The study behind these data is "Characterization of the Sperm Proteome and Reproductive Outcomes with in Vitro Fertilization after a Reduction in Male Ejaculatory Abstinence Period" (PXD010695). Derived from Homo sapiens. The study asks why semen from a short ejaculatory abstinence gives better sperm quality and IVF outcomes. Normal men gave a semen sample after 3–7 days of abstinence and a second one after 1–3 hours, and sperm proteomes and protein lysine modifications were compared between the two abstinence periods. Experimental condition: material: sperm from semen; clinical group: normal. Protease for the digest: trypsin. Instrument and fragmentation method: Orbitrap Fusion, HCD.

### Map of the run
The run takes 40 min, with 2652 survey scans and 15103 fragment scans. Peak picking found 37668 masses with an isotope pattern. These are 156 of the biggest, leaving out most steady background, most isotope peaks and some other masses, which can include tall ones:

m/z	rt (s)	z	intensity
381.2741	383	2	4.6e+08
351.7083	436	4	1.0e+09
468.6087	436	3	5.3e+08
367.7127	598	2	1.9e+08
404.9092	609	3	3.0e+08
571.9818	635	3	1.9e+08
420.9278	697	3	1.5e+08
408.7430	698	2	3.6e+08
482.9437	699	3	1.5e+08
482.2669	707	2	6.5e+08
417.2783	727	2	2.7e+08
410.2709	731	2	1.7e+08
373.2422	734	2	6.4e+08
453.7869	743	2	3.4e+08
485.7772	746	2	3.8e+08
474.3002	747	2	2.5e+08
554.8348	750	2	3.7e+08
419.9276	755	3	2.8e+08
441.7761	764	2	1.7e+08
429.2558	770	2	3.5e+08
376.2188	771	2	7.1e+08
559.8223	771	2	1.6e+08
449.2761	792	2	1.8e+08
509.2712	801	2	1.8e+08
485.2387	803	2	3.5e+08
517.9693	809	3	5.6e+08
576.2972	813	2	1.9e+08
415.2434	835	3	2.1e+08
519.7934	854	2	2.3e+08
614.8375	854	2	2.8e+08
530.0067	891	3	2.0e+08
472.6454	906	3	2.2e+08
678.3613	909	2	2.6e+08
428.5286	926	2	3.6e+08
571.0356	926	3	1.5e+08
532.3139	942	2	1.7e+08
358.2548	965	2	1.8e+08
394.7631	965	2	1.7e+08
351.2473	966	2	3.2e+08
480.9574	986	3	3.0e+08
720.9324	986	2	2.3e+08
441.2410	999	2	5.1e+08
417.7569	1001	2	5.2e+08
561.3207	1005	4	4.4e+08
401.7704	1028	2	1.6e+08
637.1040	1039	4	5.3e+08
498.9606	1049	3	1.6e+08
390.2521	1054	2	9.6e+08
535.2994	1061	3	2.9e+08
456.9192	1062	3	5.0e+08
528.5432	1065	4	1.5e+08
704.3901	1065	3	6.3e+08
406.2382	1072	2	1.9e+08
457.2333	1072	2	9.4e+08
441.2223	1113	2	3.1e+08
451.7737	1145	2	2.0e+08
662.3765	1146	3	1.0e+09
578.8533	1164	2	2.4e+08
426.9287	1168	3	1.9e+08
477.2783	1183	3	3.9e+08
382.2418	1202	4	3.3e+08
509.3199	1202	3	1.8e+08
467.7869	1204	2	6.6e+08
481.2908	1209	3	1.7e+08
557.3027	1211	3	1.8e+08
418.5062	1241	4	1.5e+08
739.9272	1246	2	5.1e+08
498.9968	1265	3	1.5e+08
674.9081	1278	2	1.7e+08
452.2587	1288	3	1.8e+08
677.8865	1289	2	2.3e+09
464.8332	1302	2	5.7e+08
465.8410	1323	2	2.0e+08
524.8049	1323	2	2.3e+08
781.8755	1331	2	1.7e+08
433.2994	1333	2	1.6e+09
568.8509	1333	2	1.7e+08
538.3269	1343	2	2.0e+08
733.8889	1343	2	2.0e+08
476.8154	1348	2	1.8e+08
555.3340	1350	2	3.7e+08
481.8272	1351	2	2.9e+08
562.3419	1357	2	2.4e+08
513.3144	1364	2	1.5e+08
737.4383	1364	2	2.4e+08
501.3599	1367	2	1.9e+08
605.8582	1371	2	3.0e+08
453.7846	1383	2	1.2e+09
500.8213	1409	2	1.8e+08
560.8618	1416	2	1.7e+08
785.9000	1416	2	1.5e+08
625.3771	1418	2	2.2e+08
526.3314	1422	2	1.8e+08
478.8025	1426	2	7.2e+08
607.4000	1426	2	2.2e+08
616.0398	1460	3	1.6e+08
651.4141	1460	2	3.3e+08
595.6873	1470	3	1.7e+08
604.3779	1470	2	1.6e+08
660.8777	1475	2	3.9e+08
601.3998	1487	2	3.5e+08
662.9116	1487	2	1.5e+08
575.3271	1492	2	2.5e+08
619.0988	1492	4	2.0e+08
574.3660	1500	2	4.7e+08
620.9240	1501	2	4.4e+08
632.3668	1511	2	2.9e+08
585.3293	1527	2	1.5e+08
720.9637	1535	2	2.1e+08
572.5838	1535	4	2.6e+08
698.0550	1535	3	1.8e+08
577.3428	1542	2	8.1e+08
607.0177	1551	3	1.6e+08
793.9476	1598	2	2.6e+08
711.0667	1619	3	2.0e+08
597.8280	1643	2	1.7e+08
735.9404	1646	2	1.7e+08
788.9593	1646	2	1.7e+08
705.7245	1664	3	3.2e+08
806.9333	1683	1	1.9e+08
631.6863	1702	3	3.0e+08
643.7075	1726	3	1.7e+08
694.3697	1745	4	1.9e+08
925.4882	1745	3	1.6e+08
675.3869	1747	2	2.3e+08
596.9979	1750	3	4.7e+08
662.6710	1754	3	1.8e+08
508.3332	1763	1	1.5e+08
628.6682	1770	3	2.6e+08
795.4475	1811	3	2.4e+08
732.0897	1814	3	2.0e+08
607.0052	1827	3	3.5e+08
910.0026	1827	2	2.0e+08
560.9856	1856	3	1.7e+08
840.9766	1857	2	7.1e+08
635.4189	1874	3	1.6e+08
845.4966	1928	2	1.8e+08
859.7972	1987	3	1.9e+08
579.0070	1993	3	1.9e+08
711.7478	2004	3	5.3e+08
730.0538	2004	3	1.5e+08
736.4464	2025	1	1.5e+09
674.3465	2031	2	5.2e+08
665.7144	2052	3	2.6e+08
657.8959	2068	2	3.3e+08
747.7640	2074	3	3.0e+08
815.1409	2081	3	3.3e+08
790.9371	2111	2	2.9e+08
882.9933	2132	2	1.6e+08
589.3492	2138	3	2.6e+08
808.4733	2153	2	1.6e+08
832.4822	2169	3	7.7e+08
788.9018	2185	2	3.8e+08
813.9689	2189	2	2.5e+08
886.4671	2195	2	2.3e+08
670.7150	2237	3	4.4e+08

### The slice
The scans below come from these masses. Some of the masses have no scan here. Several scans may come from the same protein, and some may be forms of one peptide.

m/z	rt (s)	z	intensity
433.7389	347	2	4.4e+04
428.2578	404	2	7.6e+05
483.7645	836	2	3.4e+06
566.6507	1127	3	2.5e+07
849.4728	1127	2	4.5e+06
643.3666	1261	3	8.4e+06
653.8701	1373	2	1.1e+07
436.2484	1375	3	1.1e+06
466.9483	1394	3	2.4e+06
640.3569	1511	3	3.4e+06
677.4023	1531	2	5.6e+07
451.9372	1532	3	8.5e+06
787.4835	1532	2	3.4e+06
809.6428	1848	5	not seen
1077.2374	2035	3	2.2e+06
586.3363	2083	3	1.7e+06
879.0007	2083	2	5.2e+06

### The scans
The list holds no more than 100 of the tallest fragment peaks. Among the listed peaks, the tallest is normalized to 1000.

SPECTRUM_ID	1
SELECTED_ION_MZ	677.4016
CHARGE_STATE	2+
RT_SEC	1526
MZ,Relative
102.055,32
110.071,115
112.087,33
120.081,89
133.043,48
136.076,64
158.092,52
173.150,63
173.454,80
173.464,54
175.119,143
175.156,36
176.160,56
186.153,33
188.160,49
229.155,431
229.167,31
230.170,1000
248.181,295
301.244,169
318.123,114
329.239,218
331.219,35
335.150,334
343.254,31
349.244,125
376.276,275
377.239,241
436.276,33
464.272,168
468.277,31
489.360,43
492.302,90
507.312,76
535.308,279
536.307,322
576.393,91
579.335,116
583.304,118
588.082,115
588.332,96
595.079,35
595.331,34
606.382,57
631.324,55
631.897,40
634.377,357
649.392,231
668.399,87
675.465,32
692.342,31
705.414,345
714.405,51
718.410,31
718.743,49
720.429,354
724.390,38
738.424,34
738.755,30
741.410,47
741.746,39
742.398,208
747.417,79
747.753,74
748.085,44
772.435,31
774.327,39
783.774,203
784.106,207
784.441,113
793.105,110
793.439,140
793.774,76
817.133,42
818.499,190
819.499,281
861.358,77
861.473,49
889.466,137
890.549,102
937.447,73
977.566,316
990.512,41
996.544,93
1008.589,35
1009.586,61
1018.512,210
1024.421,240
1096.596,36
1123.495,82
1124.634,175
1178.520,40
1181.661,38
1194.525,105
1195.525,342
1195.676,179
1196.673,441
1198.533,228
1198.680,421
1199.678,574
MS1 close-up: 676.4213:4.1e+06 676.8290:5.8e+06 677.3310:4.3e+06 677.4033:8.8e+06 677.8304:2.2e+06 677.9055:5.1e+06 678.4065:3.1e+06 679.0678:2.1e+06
Matched peaks: 376.276 y1; 536.307 y2; 649.392 y3; 720.429 y4; 819.499 y5; 977.566 y7; 377.239 b1; 464.272 b2; 535.308 b3; 634.377 b4; 705.414 b5; 818.499 b6; 349.244 a1; 436.276 a2; 507.312 a3; 606.382 a4; 668.399 prec-H2O^2+; 120.081 imm F; 133.043 imm C(cam); 230.170 whole tag
Proposed peptides: {"(tmt)-FSAVALC(cam)K(tmt)": "confident"}

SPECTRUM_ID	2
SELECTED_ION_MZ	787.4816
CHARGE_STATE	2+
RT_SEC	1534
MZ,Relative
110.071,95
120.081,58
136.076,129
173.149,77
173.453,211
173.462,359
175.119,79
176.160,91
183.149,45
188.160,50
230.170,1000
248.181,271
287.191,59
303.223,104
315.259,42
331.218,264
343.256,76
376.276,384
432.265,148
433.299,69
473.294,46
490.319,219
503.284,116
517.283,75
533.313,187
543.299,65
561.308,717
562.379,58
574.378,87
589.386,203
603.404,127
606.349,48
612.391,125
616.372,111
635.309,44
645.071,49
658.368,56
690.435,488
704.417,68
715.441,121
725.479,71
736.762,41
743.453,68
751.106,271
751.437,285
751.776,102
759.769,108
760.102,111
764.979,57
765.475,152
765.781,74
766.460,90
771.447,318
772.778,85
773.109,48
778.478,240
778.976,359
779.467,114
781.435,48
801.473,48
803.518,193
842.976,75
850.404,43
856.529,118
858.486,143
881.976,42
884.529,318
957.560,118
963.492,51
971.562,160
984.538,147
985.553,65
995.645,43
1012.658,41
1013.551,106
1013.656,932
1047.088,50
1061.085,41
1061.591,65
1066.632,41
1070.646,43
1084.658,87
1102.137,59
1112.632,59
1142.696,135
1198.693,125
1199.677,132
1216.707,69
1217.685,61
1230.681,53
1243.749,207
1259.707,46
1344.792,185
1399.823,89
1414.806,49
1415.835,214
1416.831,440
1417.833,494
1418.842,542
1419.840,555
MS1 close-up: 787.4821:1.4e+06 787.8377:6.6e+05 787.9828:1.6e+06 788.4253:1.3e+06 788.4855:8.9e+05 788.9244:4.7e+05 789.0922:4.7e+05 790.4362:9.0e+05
Matched peaks: 376.276 y1; 490.319 y2; 603.404 y3; 690.435 y4; 803.518 y5; 1013.656 y7; 1142.696 y8; 1243.749 y9; 331.218 b1; 432.265 b2; 561.308 b3; 658.368 b4; 771.447 b5; 884.529 b6; 971.562 b7; 1198.693 b9; 473.294 y2-NH3; 995.645 y7-H2O; 543.299 b3-H2O; 1066.632 b8-H2O; 303.223 a1; 533.313 a3; 743.453 a5; 778.478 prec-H2O^2+; 778.976 prec-NH3^2+; 230.170 whole tag
Proposed peptides: {"(tmt)-TTEPLISLNK(tmt)": "confident"}

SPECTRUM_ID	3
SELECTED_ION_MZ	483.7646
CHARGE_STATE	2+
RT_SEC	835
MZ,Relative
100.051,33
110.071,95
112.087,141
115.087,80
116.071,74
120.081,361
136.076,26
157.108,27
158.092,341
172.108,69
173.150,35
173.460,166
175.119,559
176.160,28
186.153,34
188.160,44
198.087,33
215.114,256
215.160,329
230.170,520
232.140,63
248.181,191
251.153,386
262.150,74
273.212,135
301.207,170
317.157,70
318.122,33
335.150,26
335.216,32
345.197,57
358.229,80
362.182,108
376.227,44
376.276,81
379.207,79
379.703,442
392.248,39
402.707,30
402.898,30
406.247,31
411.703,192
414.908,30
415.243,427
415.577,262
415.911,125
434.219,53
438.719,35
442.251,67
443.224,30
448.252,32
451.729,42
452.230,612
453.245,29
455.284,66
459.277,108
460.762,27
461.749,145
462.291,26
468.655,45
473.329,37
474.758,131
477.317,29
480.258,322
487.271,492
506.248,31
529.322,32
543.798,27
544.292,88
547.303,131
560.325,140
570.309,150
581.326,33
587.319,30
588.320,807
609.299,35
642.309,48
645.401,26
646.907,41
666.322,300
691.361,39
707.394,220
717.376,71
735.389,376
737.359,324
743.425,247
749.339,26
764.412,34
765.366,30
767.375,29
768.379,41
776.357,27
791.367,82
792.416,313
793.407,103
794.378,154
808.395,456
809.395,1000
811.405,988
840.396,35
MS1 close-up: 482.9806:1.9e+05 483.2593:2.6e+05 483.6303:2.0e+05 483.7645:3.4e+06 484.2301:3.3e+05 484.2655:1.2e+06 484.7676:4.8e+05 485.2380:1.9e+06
Matched peaks: 175.119 y1; 232.140 y2; 379.207 y3; 480.258 y4; 609.299 y5; 666.322 y6; 301.207 b1; 358.229 b2; 487.271 b3; 588.320 b4; 735.389 b5; 792.416 b6; 157.108 y1-H2O; 158.092 y1-NH3; 215.114 y2-NH3; 362.182 y3-NH3; 570.309 b4-H2O; 717.376 b5-H2O; 273.212 a1; 459.277 a3; 560.325 a4; 707.394 a5; 764.412 a6; 474.758 prec-H2O^2+; 112.087 imm R-NH3; 120.081 imm F; 230.170 whole tag
Proposed peptides: {"(tmt)-AGETFGR": "confident"}

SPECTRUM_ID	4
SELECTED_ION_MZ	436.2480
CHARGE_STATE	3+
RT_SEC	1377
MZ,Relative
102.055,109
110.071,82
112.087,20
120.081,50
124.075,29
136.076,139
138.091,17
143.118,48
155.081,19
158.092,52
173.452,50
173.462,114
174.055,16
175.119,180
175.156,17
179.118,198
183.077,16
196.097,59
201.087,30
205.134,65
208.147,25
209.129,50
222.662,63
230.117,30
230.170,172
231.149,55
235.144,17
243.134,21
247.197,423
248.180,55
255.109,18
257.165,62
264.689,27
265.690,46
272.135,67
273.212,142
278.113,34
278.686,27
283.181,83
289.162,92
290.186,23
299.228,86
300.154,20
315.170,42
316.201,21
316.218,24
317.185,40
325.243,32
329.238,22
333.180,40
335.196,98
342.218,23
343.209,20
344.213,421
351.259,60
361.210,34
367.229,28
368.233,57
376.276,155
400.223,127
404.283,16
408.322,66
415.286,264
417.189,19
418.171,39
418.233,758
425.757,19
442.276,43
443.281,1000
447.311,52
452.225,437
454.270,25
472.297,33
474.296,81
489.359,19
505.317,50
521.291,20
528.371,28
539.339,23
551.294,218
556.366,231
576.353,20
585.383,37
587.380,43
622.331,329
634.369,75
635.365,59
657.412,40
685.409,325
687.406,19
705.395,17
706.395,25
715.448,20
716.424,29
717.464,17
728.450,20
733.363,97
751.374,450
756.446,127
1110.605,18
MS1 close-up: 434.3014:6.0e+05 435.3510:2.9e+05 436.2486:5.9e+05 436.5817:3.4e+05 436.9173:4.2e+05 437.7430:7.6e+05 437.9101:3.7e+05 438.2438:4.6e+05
Matched peaks: 175.119 y1; 289.162 y2; 452.225 y3; 551.294 y4; 622.331 y5; 751.374 y6; 344.213 b1; 443.281 b2; 556.366 b3; 685.409 b4; 756.446 b5; 158.092 y1-NH3; 272.135 y2-NH3; 733.363 y6-H2O; 539.339 b3-NH3; 316.218 a1; 415.286 a2; 528.371 a3; 657.412 a4; 728.450 a5; 183.077 int. EA-H2O; 201.087 int. EA; 243.134 int. IE; 278.113 int. YN; 300.154 int. EAV; 102.055 imm E; 112.087 imm R-NH3; 136.076 imm Y; 230.170 whole tag
Proposed peptides: {"(tmt)-NVIEAVYNR": "confident"}

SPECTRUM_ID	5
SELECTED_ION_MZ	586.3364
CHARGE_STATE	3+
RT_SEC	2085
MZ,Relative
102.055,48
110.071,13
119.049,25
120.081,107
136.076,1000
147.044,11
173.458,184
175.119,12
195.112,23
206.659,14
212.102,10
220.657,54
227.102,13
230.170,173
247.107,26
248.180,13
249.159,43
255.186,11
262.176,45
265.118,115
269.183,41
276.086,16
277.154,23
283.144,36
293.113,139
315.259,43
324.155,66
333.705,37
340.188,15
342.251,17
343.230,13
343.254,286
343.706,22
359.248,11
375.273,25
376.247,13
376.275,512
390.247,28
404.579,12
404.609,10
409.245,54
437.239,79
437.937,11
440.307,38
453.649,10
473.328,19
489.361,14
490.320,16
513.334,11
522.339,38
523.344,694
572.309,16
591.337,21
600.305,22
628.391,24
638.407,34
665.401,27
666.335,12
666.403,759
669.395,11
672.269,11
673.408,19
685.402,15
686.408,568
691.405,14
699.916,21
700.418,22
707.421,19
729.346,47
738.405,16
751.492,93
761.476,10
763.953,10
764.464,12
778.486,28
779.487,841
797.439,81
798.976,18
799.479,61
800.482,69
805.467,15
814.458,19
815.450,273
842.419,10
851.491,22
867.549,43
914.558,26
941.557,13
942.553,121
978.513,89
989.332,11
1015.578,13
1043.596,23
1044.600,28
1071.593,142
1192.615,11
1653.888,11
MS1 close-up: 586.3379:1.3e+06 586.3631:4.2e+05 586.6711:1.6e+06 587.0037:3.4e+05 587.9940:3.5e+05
Matched peaks: 376.275 y1; 523.344 y2; 262.176 y2^2+; 686.408 y3; 343.706 y3^2+; 815.450 y4; 978.513 y5; 343.254 b1; 440.307 b2; 666.403 b4; 779.487 b5; 942.553 b6; 1071.593 b7; 359.248 y1-NH3; 797.439 y4-H2O; 761.476 b5-H2O; 315.259 a1; 638.407 a4; 751.492 a5; 914.558 a6; 1043.596 a7; 195.112 int. PP; 227.102 int. PE; 249.159 int. LY-CO; 265.118 int. YE-CO; 277.154 int. LY; 293.113 int. YE; 324.155 int. PPE; 340.188 int. PEL; 437.239 int. PPEL; 600.305 int. PPELY; 729.346 int. PPELYE; 102.055 imm E; 120.081 imm F; 136.076 imm Y; 230.170 whole tag; 1044.600 a7 iso1
Proposed peptides: {"(tmt)-LPPELYEYFK(tmt)": "confident"}

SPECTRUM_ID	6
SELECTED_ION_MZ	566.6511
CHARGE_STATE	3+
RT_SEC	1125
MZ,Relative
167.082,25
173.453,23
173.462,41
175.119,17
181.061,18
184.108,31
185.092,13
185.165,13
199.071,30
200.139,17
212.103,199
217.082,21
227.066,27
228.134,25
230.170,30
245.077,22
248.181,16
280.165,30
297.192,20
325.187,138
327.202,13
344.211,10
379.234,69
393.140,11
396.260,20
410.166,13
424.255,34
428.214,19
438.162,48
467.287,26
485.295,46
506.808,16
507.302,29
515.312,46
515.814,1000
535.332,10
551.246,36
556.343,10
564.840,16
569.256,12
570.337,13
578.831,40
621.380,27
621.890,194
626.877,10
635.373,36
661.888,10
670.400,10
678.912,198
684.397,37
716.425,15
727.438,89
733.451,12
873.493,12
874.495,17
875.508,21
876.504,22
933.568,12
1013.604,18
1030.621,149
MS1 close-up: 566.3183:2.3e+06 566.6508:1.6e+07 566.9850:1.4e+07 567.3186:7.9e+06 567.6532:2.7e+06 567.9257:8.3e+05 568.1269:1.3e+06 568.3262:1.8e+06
Matched peaks: 175.119 y1; 733.451 y4; 933.568 y6; 467.287 y6^2+; 1030.621 y7; 515.814 y7^2+; 621.890 y9^2+; 678.912 y10^2+; 727.438 y11^2+; 485.295 y11^3+; 245.077 b2; 569.256 b5; 716.425 y4-NH3; 506.808 y7-H2O^2+; 507.302 y7-NH3^2+; 556.343 y8-H2O^2+; 670.400 y10-NH3^2+; 227.066 b2-H2O; 438.162 b4-H2O; 551.246 b5-H2O; 217.082 a2; 167.082 int. PS-H2O; 184.108 int. PN-CO; 185.092 int. PS; 200.139 int. NL-CO; 212.103 int. PN; 228.134 int. NL; 325.187 int. PNL; 327.202 int. NLV; 424.255 int. PNLV; 230.170 whole tag
Proposed peptides: {"EDPNLVPSISNK(tmt)R": "confident"}

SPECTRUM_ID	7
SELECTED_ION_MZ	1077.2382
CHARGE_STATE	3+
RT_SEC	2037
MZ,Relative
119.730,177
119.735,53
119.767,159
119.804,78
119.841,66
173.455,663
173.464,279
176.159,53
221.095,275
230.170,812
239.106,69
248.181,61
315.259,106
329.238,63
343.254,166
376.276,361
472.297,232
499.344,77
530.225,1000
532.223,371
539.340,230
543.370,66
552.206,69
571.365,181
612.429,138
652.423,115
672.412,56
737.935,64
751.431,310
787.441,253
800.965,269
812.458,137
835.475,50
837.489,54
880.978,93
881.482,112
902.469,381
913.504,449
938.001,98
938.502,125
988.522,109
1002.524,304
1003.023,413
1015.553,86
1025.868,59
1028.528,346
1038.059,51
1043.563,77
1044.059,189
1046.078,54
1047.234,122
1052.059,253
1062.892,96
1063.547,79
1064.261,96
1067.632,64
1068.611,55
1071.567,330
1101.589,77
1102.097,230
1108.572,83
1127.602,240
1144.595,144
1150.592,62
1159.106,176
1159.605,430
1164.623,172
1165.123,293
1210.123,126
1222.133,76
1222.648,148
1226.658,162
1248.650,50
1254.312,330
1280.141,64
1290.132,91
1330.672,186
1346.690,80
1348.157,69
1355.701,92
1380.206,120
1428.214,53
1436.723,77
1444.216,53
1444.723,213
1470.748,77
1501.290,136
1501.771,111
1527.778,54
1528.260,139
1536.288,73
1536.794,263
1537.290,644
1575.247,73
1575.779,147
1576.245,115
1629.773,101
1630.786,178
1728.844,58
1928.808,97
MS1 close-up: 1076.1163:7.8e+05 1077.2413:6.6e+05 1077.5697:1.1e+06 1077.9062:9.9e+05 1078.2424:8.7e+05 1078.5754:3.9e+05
Matched peaks: 376.276 y1; 539.340 y2; 652.423 y3; 812.458 y4; 913.504 y5; 1028.528 y6; 1127.602 y7; 1226.658 y8; 1355.701 y9; 1629.773 y11; 1728.844 y12; 1043.563 y13^2+; 1164.623 y15^2+; 1222.133 y16^2+; 1444.216 y20^2+; 343.254 b1; 472.297 b2; 571.365 b3; 672.412 b4; 787.441 b5; 902.469 b6; 1015.553 b7; 1144.595 b8; 751.431 b9^2+; 800.965 b10^2+; 880.978 b11^2+; 938.001 b12^2+; 1002.524 b13^2+; 1052.059 b14^2+; 1101.589 b15^2+; 1159.106 b16^2+; 1150.592 b16-NH3^2+; 315.259 a1; 543.370 a3; 1071.567 prec-NH3^3+; 230.170 whole tag; 881.482 b11^2+ iso1; 938.502 b12^2+ iso1; 1003.023 b13^2+ iso1; 1044.059 y13^2+ iso1; 1159.605 b16^2+ iso1; 1165.123 y15^2+ iso1; 1630.786 y11 iso1
Proposed peptides: {"(tmt)-LEVTDDLEK(tmt)VC(cam)NEVVDTC(cam)LYK(tmt)": "confident"}

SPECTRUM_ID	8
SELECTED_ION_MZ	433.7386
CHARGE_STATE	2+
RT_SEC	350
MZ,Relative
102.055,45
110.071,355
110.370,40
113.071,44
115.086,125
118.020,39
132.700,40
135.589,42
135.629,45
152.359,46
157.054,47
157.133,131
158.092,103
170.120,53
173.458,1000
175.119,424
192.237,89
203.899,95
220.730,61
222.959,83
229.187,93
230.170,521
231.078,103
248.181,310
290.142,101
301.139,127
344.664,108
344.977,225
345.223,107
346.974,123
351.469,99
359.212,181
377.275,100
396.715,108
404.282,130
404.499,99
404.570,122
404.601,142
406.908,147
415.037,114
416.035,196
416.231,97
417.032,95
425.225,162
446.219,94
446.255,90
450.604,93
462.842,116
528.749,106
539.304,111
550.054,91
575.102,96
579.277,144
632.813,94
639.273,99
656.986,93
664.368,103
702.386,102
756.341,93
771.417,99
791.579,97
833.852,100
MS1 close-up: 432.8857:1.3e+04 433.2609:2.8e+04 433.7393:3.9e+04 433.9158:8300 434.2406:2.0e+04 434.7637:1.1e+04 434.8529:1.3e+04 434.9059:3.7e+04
Matched peaks: -
Proposed peptides: none found

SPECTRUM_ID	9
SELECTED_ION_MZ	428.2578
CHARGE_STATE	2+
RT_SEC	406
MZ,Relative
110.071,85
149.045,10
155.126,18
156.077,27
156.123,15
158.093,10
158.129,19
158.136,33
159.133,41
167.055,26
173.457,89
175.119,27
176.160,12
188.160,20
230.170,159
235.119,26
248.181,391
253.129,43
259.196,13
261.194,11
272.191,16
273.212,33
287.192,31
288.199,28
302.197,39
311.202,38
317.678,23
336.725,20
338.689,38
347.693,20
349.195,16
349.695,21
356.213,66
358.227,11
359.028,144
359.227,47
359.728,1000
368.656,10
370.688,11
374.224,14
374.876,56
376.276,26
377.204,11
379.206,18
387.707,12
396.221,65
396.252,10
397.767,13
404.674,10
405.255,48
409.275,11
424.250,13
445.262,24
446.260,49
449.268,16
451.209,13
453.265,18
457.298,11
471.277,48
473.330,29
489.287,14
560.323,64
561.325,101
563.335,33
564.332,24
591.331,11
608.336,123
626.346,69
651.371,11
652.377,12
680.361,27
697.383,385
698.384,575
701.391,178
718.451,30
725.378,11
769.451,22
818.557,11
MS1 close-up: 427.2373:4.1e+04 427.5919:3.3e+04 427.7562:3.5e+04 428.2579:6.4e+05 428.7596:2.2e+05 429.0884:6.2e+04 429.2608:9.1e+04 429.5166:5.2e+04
Matched peaks: -
Proposed peptides: not identified

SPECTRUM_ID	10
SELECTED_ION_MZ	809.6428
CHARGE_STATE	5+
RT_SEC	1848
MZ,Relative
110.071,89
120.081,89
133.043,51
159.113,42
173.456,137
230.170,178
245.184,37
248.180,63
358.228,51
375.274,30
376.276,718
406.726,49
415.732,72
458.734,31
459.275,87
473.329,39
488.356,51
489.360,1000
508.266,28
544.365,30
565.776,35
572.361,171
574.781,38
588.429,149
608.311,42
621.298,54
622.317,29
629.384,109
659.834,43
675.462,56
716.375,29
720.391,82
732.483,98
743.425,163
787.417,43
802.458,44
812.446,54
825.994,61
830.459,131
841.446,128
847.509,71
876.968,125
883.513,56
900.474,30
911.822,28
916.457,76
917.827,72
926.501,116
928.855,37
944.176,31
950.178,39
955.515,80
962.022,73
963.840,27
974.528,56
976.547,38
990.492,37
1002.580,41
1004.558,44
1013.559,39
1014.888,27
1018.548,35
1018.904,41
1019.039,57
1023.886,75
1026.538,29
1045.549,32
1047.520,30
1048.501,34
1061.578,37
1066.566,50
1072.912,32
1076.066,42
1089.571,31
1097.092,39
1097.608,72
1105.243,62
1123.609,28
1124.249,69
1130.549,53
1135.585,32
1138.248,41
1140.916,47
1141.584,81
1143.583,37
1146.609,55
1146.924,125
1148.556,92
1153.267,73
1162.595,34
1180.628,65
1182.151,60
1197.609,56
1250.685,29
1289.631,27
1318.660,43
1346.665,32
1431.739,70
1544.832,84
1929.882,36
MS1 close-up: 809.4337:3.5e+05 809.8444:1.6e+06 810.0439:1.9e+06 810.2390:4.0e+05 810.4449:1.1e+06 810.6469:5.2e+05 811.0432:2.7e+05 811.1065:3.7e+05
Matched peaks: 376.276 y1; 489.360 y2; 245.184 y2^2+; 588.429 y3; 675.462 y4; 732.483 y5; 847.509 y6; 976.547 y7; 1123.609 y8; 1180.628 y9; 825.994 y11^2+; 883.513 y12^2+; 1004.558 y14^2+; 1061.578 y15^2+; 1097.092 y16^2+; 1182.151 y18^2+; 1250.685 y19^2+; 1018.904 y25^3+; 358.228 b1; 459.275 b2; 572.361 b3; 629.384 b4; 743.425 b5; 830.459 b6; 990.492 b7; 1047.520 b8; 1148.556 b9; 1318.660 b11; 1431.739 b12; 1544.832 b13; 841.446 b14^2+; 876.968 b15^2+; 926.501 b16^2+; 962.022 b17^2+; 1019.039 b18^2+; 1076.066 b19^2+; 1197.609 b21^2+; 917.827 b22^3+; 955.515 b23^3+; 974.528 b24^3+; 1066.566 b26^3+; 812.446 b6-H2O; 1130.549 b9-H2O; 544.365 a3; 802.458 a6; 110.071 imm H; 120.081 imm F; 133.043 imm C(cam); 230.170 whole tag
Proposed peptides: {"(tmt)-QTIGNSC(cam)GTIGLIHAVANNQDK(tmt)LGFEDGSVLK(tmt)": "confident"}

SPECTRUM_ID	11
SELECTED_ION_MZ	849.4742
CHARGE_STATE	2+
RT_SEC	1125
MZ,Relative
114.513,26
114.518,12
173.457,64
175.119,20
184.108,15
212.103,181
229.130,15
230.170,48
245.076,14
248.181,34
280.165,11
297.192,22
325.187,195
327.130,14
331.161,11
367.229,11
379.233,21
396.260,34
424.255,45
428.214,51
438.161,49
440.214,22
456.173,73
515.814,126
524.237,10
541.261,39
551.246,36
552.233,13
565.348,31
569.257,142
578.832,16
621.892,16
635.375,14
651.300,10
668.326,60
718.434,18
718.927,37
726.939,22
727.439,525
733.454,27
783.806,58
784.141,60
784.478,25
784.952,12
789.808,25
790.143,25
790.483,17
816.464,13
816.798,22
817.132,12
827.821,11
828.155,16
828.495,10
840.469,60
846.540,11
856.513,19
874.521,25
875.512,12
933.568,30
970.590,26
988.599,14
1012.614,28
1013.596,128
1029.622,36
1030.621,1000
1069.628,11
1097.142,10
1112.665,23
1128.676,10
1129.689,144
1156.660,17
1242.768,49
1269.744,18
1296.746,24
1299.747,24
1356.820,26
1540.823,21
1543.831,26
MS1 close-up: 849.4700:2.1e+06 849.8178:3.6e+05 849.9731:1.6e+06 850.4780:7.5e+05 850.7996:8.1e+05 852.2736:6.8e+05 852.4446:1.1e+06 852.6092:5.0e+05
Same neutral mass as scan 6, in a different charge state and at about the same time. Shared peaks include that scan's b5, y1, y4, y6, y7, y7^2+, y9^2+ and y11^2+.
Matched peaks: 175.119 y1; 733.454 y4; 846.540 y5; 933.568 y6; 1030.621 y7; 515.814 y7^2+; 1129.689 y8; 565.348 y8^2+; 1242.768 y9; 621.892 y9^2+; 1356.820 y10; 727.439 y11^2+; 784.952 y12^2+; 245.076 b2; 456.173 b4; 569.257 b5; 668.326 b6; 1012.614 y7-H2O; 1013.596 y7-NH3; 1112.665 y8-NH3; 718.434 y11-H2O^2+; 718.927 y11-NH3^2+; 438.161 b4-H2O; 551.246 b5-H2O; 552.233 b5-NH3; 651.300 b6-NH3; 541.261 a5; 840.469 prec-H2O^2+; 184.108 int. PN-CO; 212.103 int. PN; 325.187 int. PNL; 327.130 int. DPN; 424.255 int. PNLV; 440.214 int. DPNL; 856.513 int. PSISNK(tmt); 230.170 whole tag
Proposed peptides: {"EDPNLVPSISNK(tmt)R": "confident"}

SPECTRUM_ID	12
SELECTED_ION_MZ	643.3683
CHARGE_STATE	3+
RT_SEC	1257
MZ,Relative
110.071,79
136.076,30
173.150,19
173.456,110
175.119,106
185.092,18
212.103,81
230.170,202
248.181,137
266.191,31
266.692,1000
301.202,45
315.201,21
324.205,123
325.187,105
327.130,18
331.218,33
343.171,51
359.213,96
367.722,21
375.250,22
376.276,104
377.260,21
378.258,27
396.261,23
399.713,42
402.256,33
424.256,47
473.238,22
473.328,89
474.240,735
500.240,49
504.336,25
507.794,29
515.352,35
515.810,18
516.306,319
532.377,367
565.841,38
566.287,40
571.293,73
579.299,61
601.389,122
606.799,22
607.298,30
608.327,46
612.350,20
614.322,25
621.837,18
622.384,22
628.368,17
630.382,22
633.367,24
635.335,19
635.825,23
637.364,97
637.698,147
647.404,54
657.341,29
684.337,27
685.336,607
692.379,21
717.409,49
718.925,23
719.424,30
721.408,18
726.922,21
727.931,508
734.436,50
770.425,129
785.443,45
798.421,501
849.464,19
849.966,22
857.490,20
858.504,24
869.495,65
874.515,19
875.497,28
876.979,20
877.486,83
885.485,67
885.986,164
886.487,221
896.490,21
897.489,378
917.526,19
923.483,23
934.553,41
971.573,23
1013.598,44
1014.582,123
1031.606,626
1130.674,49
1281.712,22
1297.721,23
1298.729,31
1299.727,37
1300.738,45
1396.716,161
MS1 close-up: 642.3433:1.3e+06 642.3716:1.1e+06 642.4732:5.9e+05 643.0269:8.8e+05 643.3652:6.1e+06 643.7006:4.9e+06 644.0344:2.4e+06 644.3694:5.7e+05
Matched peaks: 175.119 y1; 532.377 y2; 266.692 y2^2+; 647.404 y3; 324.205 y3^2+; 734.436 y4; 367.722 y4^2+; 934.553 y6; 1031.606 y7; 516.306 y7^2+; 1130.674 y8; 565.841 y8^2+; 622.384 y9^2+; 727.931 y11^2+; 785.443 y12^2+; 359.213 b1; 474.240 b2; 571.293 b3; 685.336 b4; 798.421 b5; 897.489 b6; 1396.716 b11; 877.486 b12^2+; 515.352 y2-NH3; 630.382 y3-NH3; 717.409 y4-NH3; 917.526 y6-NH3; 1013.598 y7-H2O; 1014.582 y7-NH3; 507.794 y7-NH3^2+; 718.925 y11-H2O^2+; 719.424 y11-NH3^2+; 331.218 a1; 657.341 a4; 770.425 a5; 869.495 a6; 637.364 prec-H2O^3+; 637.698 prec-NH3^3+; 185.092 int. PS; 212.103 int. PN; 325.187 int. PNL; 327.130 int. DPN; 424.256 int. PNLV; 500.240 int. PSISN(deam); 857.490 int. PSISN(deam)K(tmt); 230.170 whole tag
Proposed peptides: {"(tmt)-EDPNLVPSISN(deam)K(tmt)R": "confident"}

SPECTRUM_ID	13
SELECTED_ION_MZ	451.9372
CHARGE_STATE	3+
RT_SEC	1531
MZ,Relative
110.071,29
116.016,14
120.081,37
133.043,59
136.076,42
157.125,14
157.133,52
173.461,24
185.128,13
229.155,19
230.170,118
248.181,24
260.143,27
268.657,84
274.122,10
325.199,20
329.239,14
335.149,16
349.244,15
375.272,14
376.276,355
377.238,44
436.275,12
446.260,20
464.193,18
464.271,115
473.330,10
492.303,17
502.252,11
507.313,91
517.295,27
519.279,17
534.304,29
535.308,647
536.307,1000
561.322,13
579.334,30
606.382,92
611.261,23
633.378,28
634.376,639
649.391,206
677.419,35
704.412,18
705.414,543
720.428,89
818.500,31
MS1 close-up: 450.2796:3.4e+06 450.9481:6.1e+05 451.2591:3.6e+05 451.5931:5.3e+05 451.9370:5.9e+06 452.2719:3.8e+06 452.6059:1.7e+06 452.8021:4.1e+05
The same neutral mass as scan 1, in a different charge state and at about the same time. Shared peaks include scan 1's b3, b4, b5, b6, y1, y2, y3 and y4.
Matched peaks: 376.276 y1; 536.307 y2; 268.657 y2^2+; 649.391 y3; 325.199 y3^2+; 720.428 y4; 377.238 b1; 464.271 b2; 535.308 b3; 634.376 b4; 705.414 b5; 818.500 b6; 519.279 y2-NH3; 260.143 y2-NH3^2+; 517.295 b3-H2O; 349.244 a1; 436.275 a2; 507.313 a3; 606.382 a4; 677.419 a5; 446.260 prec-NH3^3+; 157.133 int. AL-CO; 185.128 int. AL; 274.122 int. LC(cam); 120.081 imm F; 133.043 imm C(cam); 230.170 whole tag
Proposed peptides: {"(tmt)-FSAVALC(cam)K(tmt)": "confident"}

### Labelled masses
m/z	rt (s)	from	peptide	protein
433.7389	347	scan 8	no label	-
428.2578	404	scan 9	no label	-
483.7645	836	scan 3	(tmt)-AGETFGR	HYDIN
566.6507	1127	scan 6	EDPNLVPSISNK(tmt)R	COX5B
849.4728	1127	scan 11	EDPNLVPSISNK(tmt)R	COX5B
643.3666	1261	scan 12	(tmt)-EDPNLVPSISN(deam)K(tmt)R	COX5B
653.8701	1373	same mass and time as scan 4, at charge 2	(tmt)-NVIEAVYNR	PPM1A
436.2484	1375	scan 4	(tmt)-NVIEAVYNR	PPM1A
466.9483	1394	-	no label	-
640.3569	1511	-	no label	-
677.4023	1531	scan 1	(tmt)-FSAVALC(cam)K(tmt)	UCHL1
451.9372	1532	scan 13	(tmt)-FSAVALC(cam)K(tmt)	UCHL1
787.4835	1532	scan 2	(tmt)-TTEPLISLNK(tmt)	HYDIN
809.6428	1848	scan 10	(tmt)-QTIGNSC(cam)GTIGLIHAVANNQDK(tmt)LGFEDGSVLK(tmt)	UCHL1
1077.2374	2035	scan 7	(tmt)-LEVTDDLEK(tmt)VC(cam)NEVVDTC(cam)LYK(tmt)	PPM1A
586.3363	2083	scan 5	(tmt)-LPPELYEYFK(tmt)	HYDIN
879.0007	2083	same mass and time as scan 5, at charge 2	(tmt)-LPPELYEYFK(tmt)	HYDIN

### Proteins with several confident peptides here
- Scans 1, 10 and 13: 2 peptides of Ubiquitin carboxyl-terminal hydrolase isozyme L1 (UCHL1, P09936). These scans cover residues 84-115 and 214-221 of its 223 residues.
- Scans 2, 3 and 5: 3 peptides of Hydrocephalus-inducing protein homolog (HYDIN, Q4G0P3). These scans cover residues 1898-1907, 4079-4088 and 4898-4904 of its 5121 residues.
- Scans 4 and 7: 2 peptides of Protein phosphatase 1A (PPM1A, P35813). These scans cover residues 258-278 and 356-364 of its 382 residues.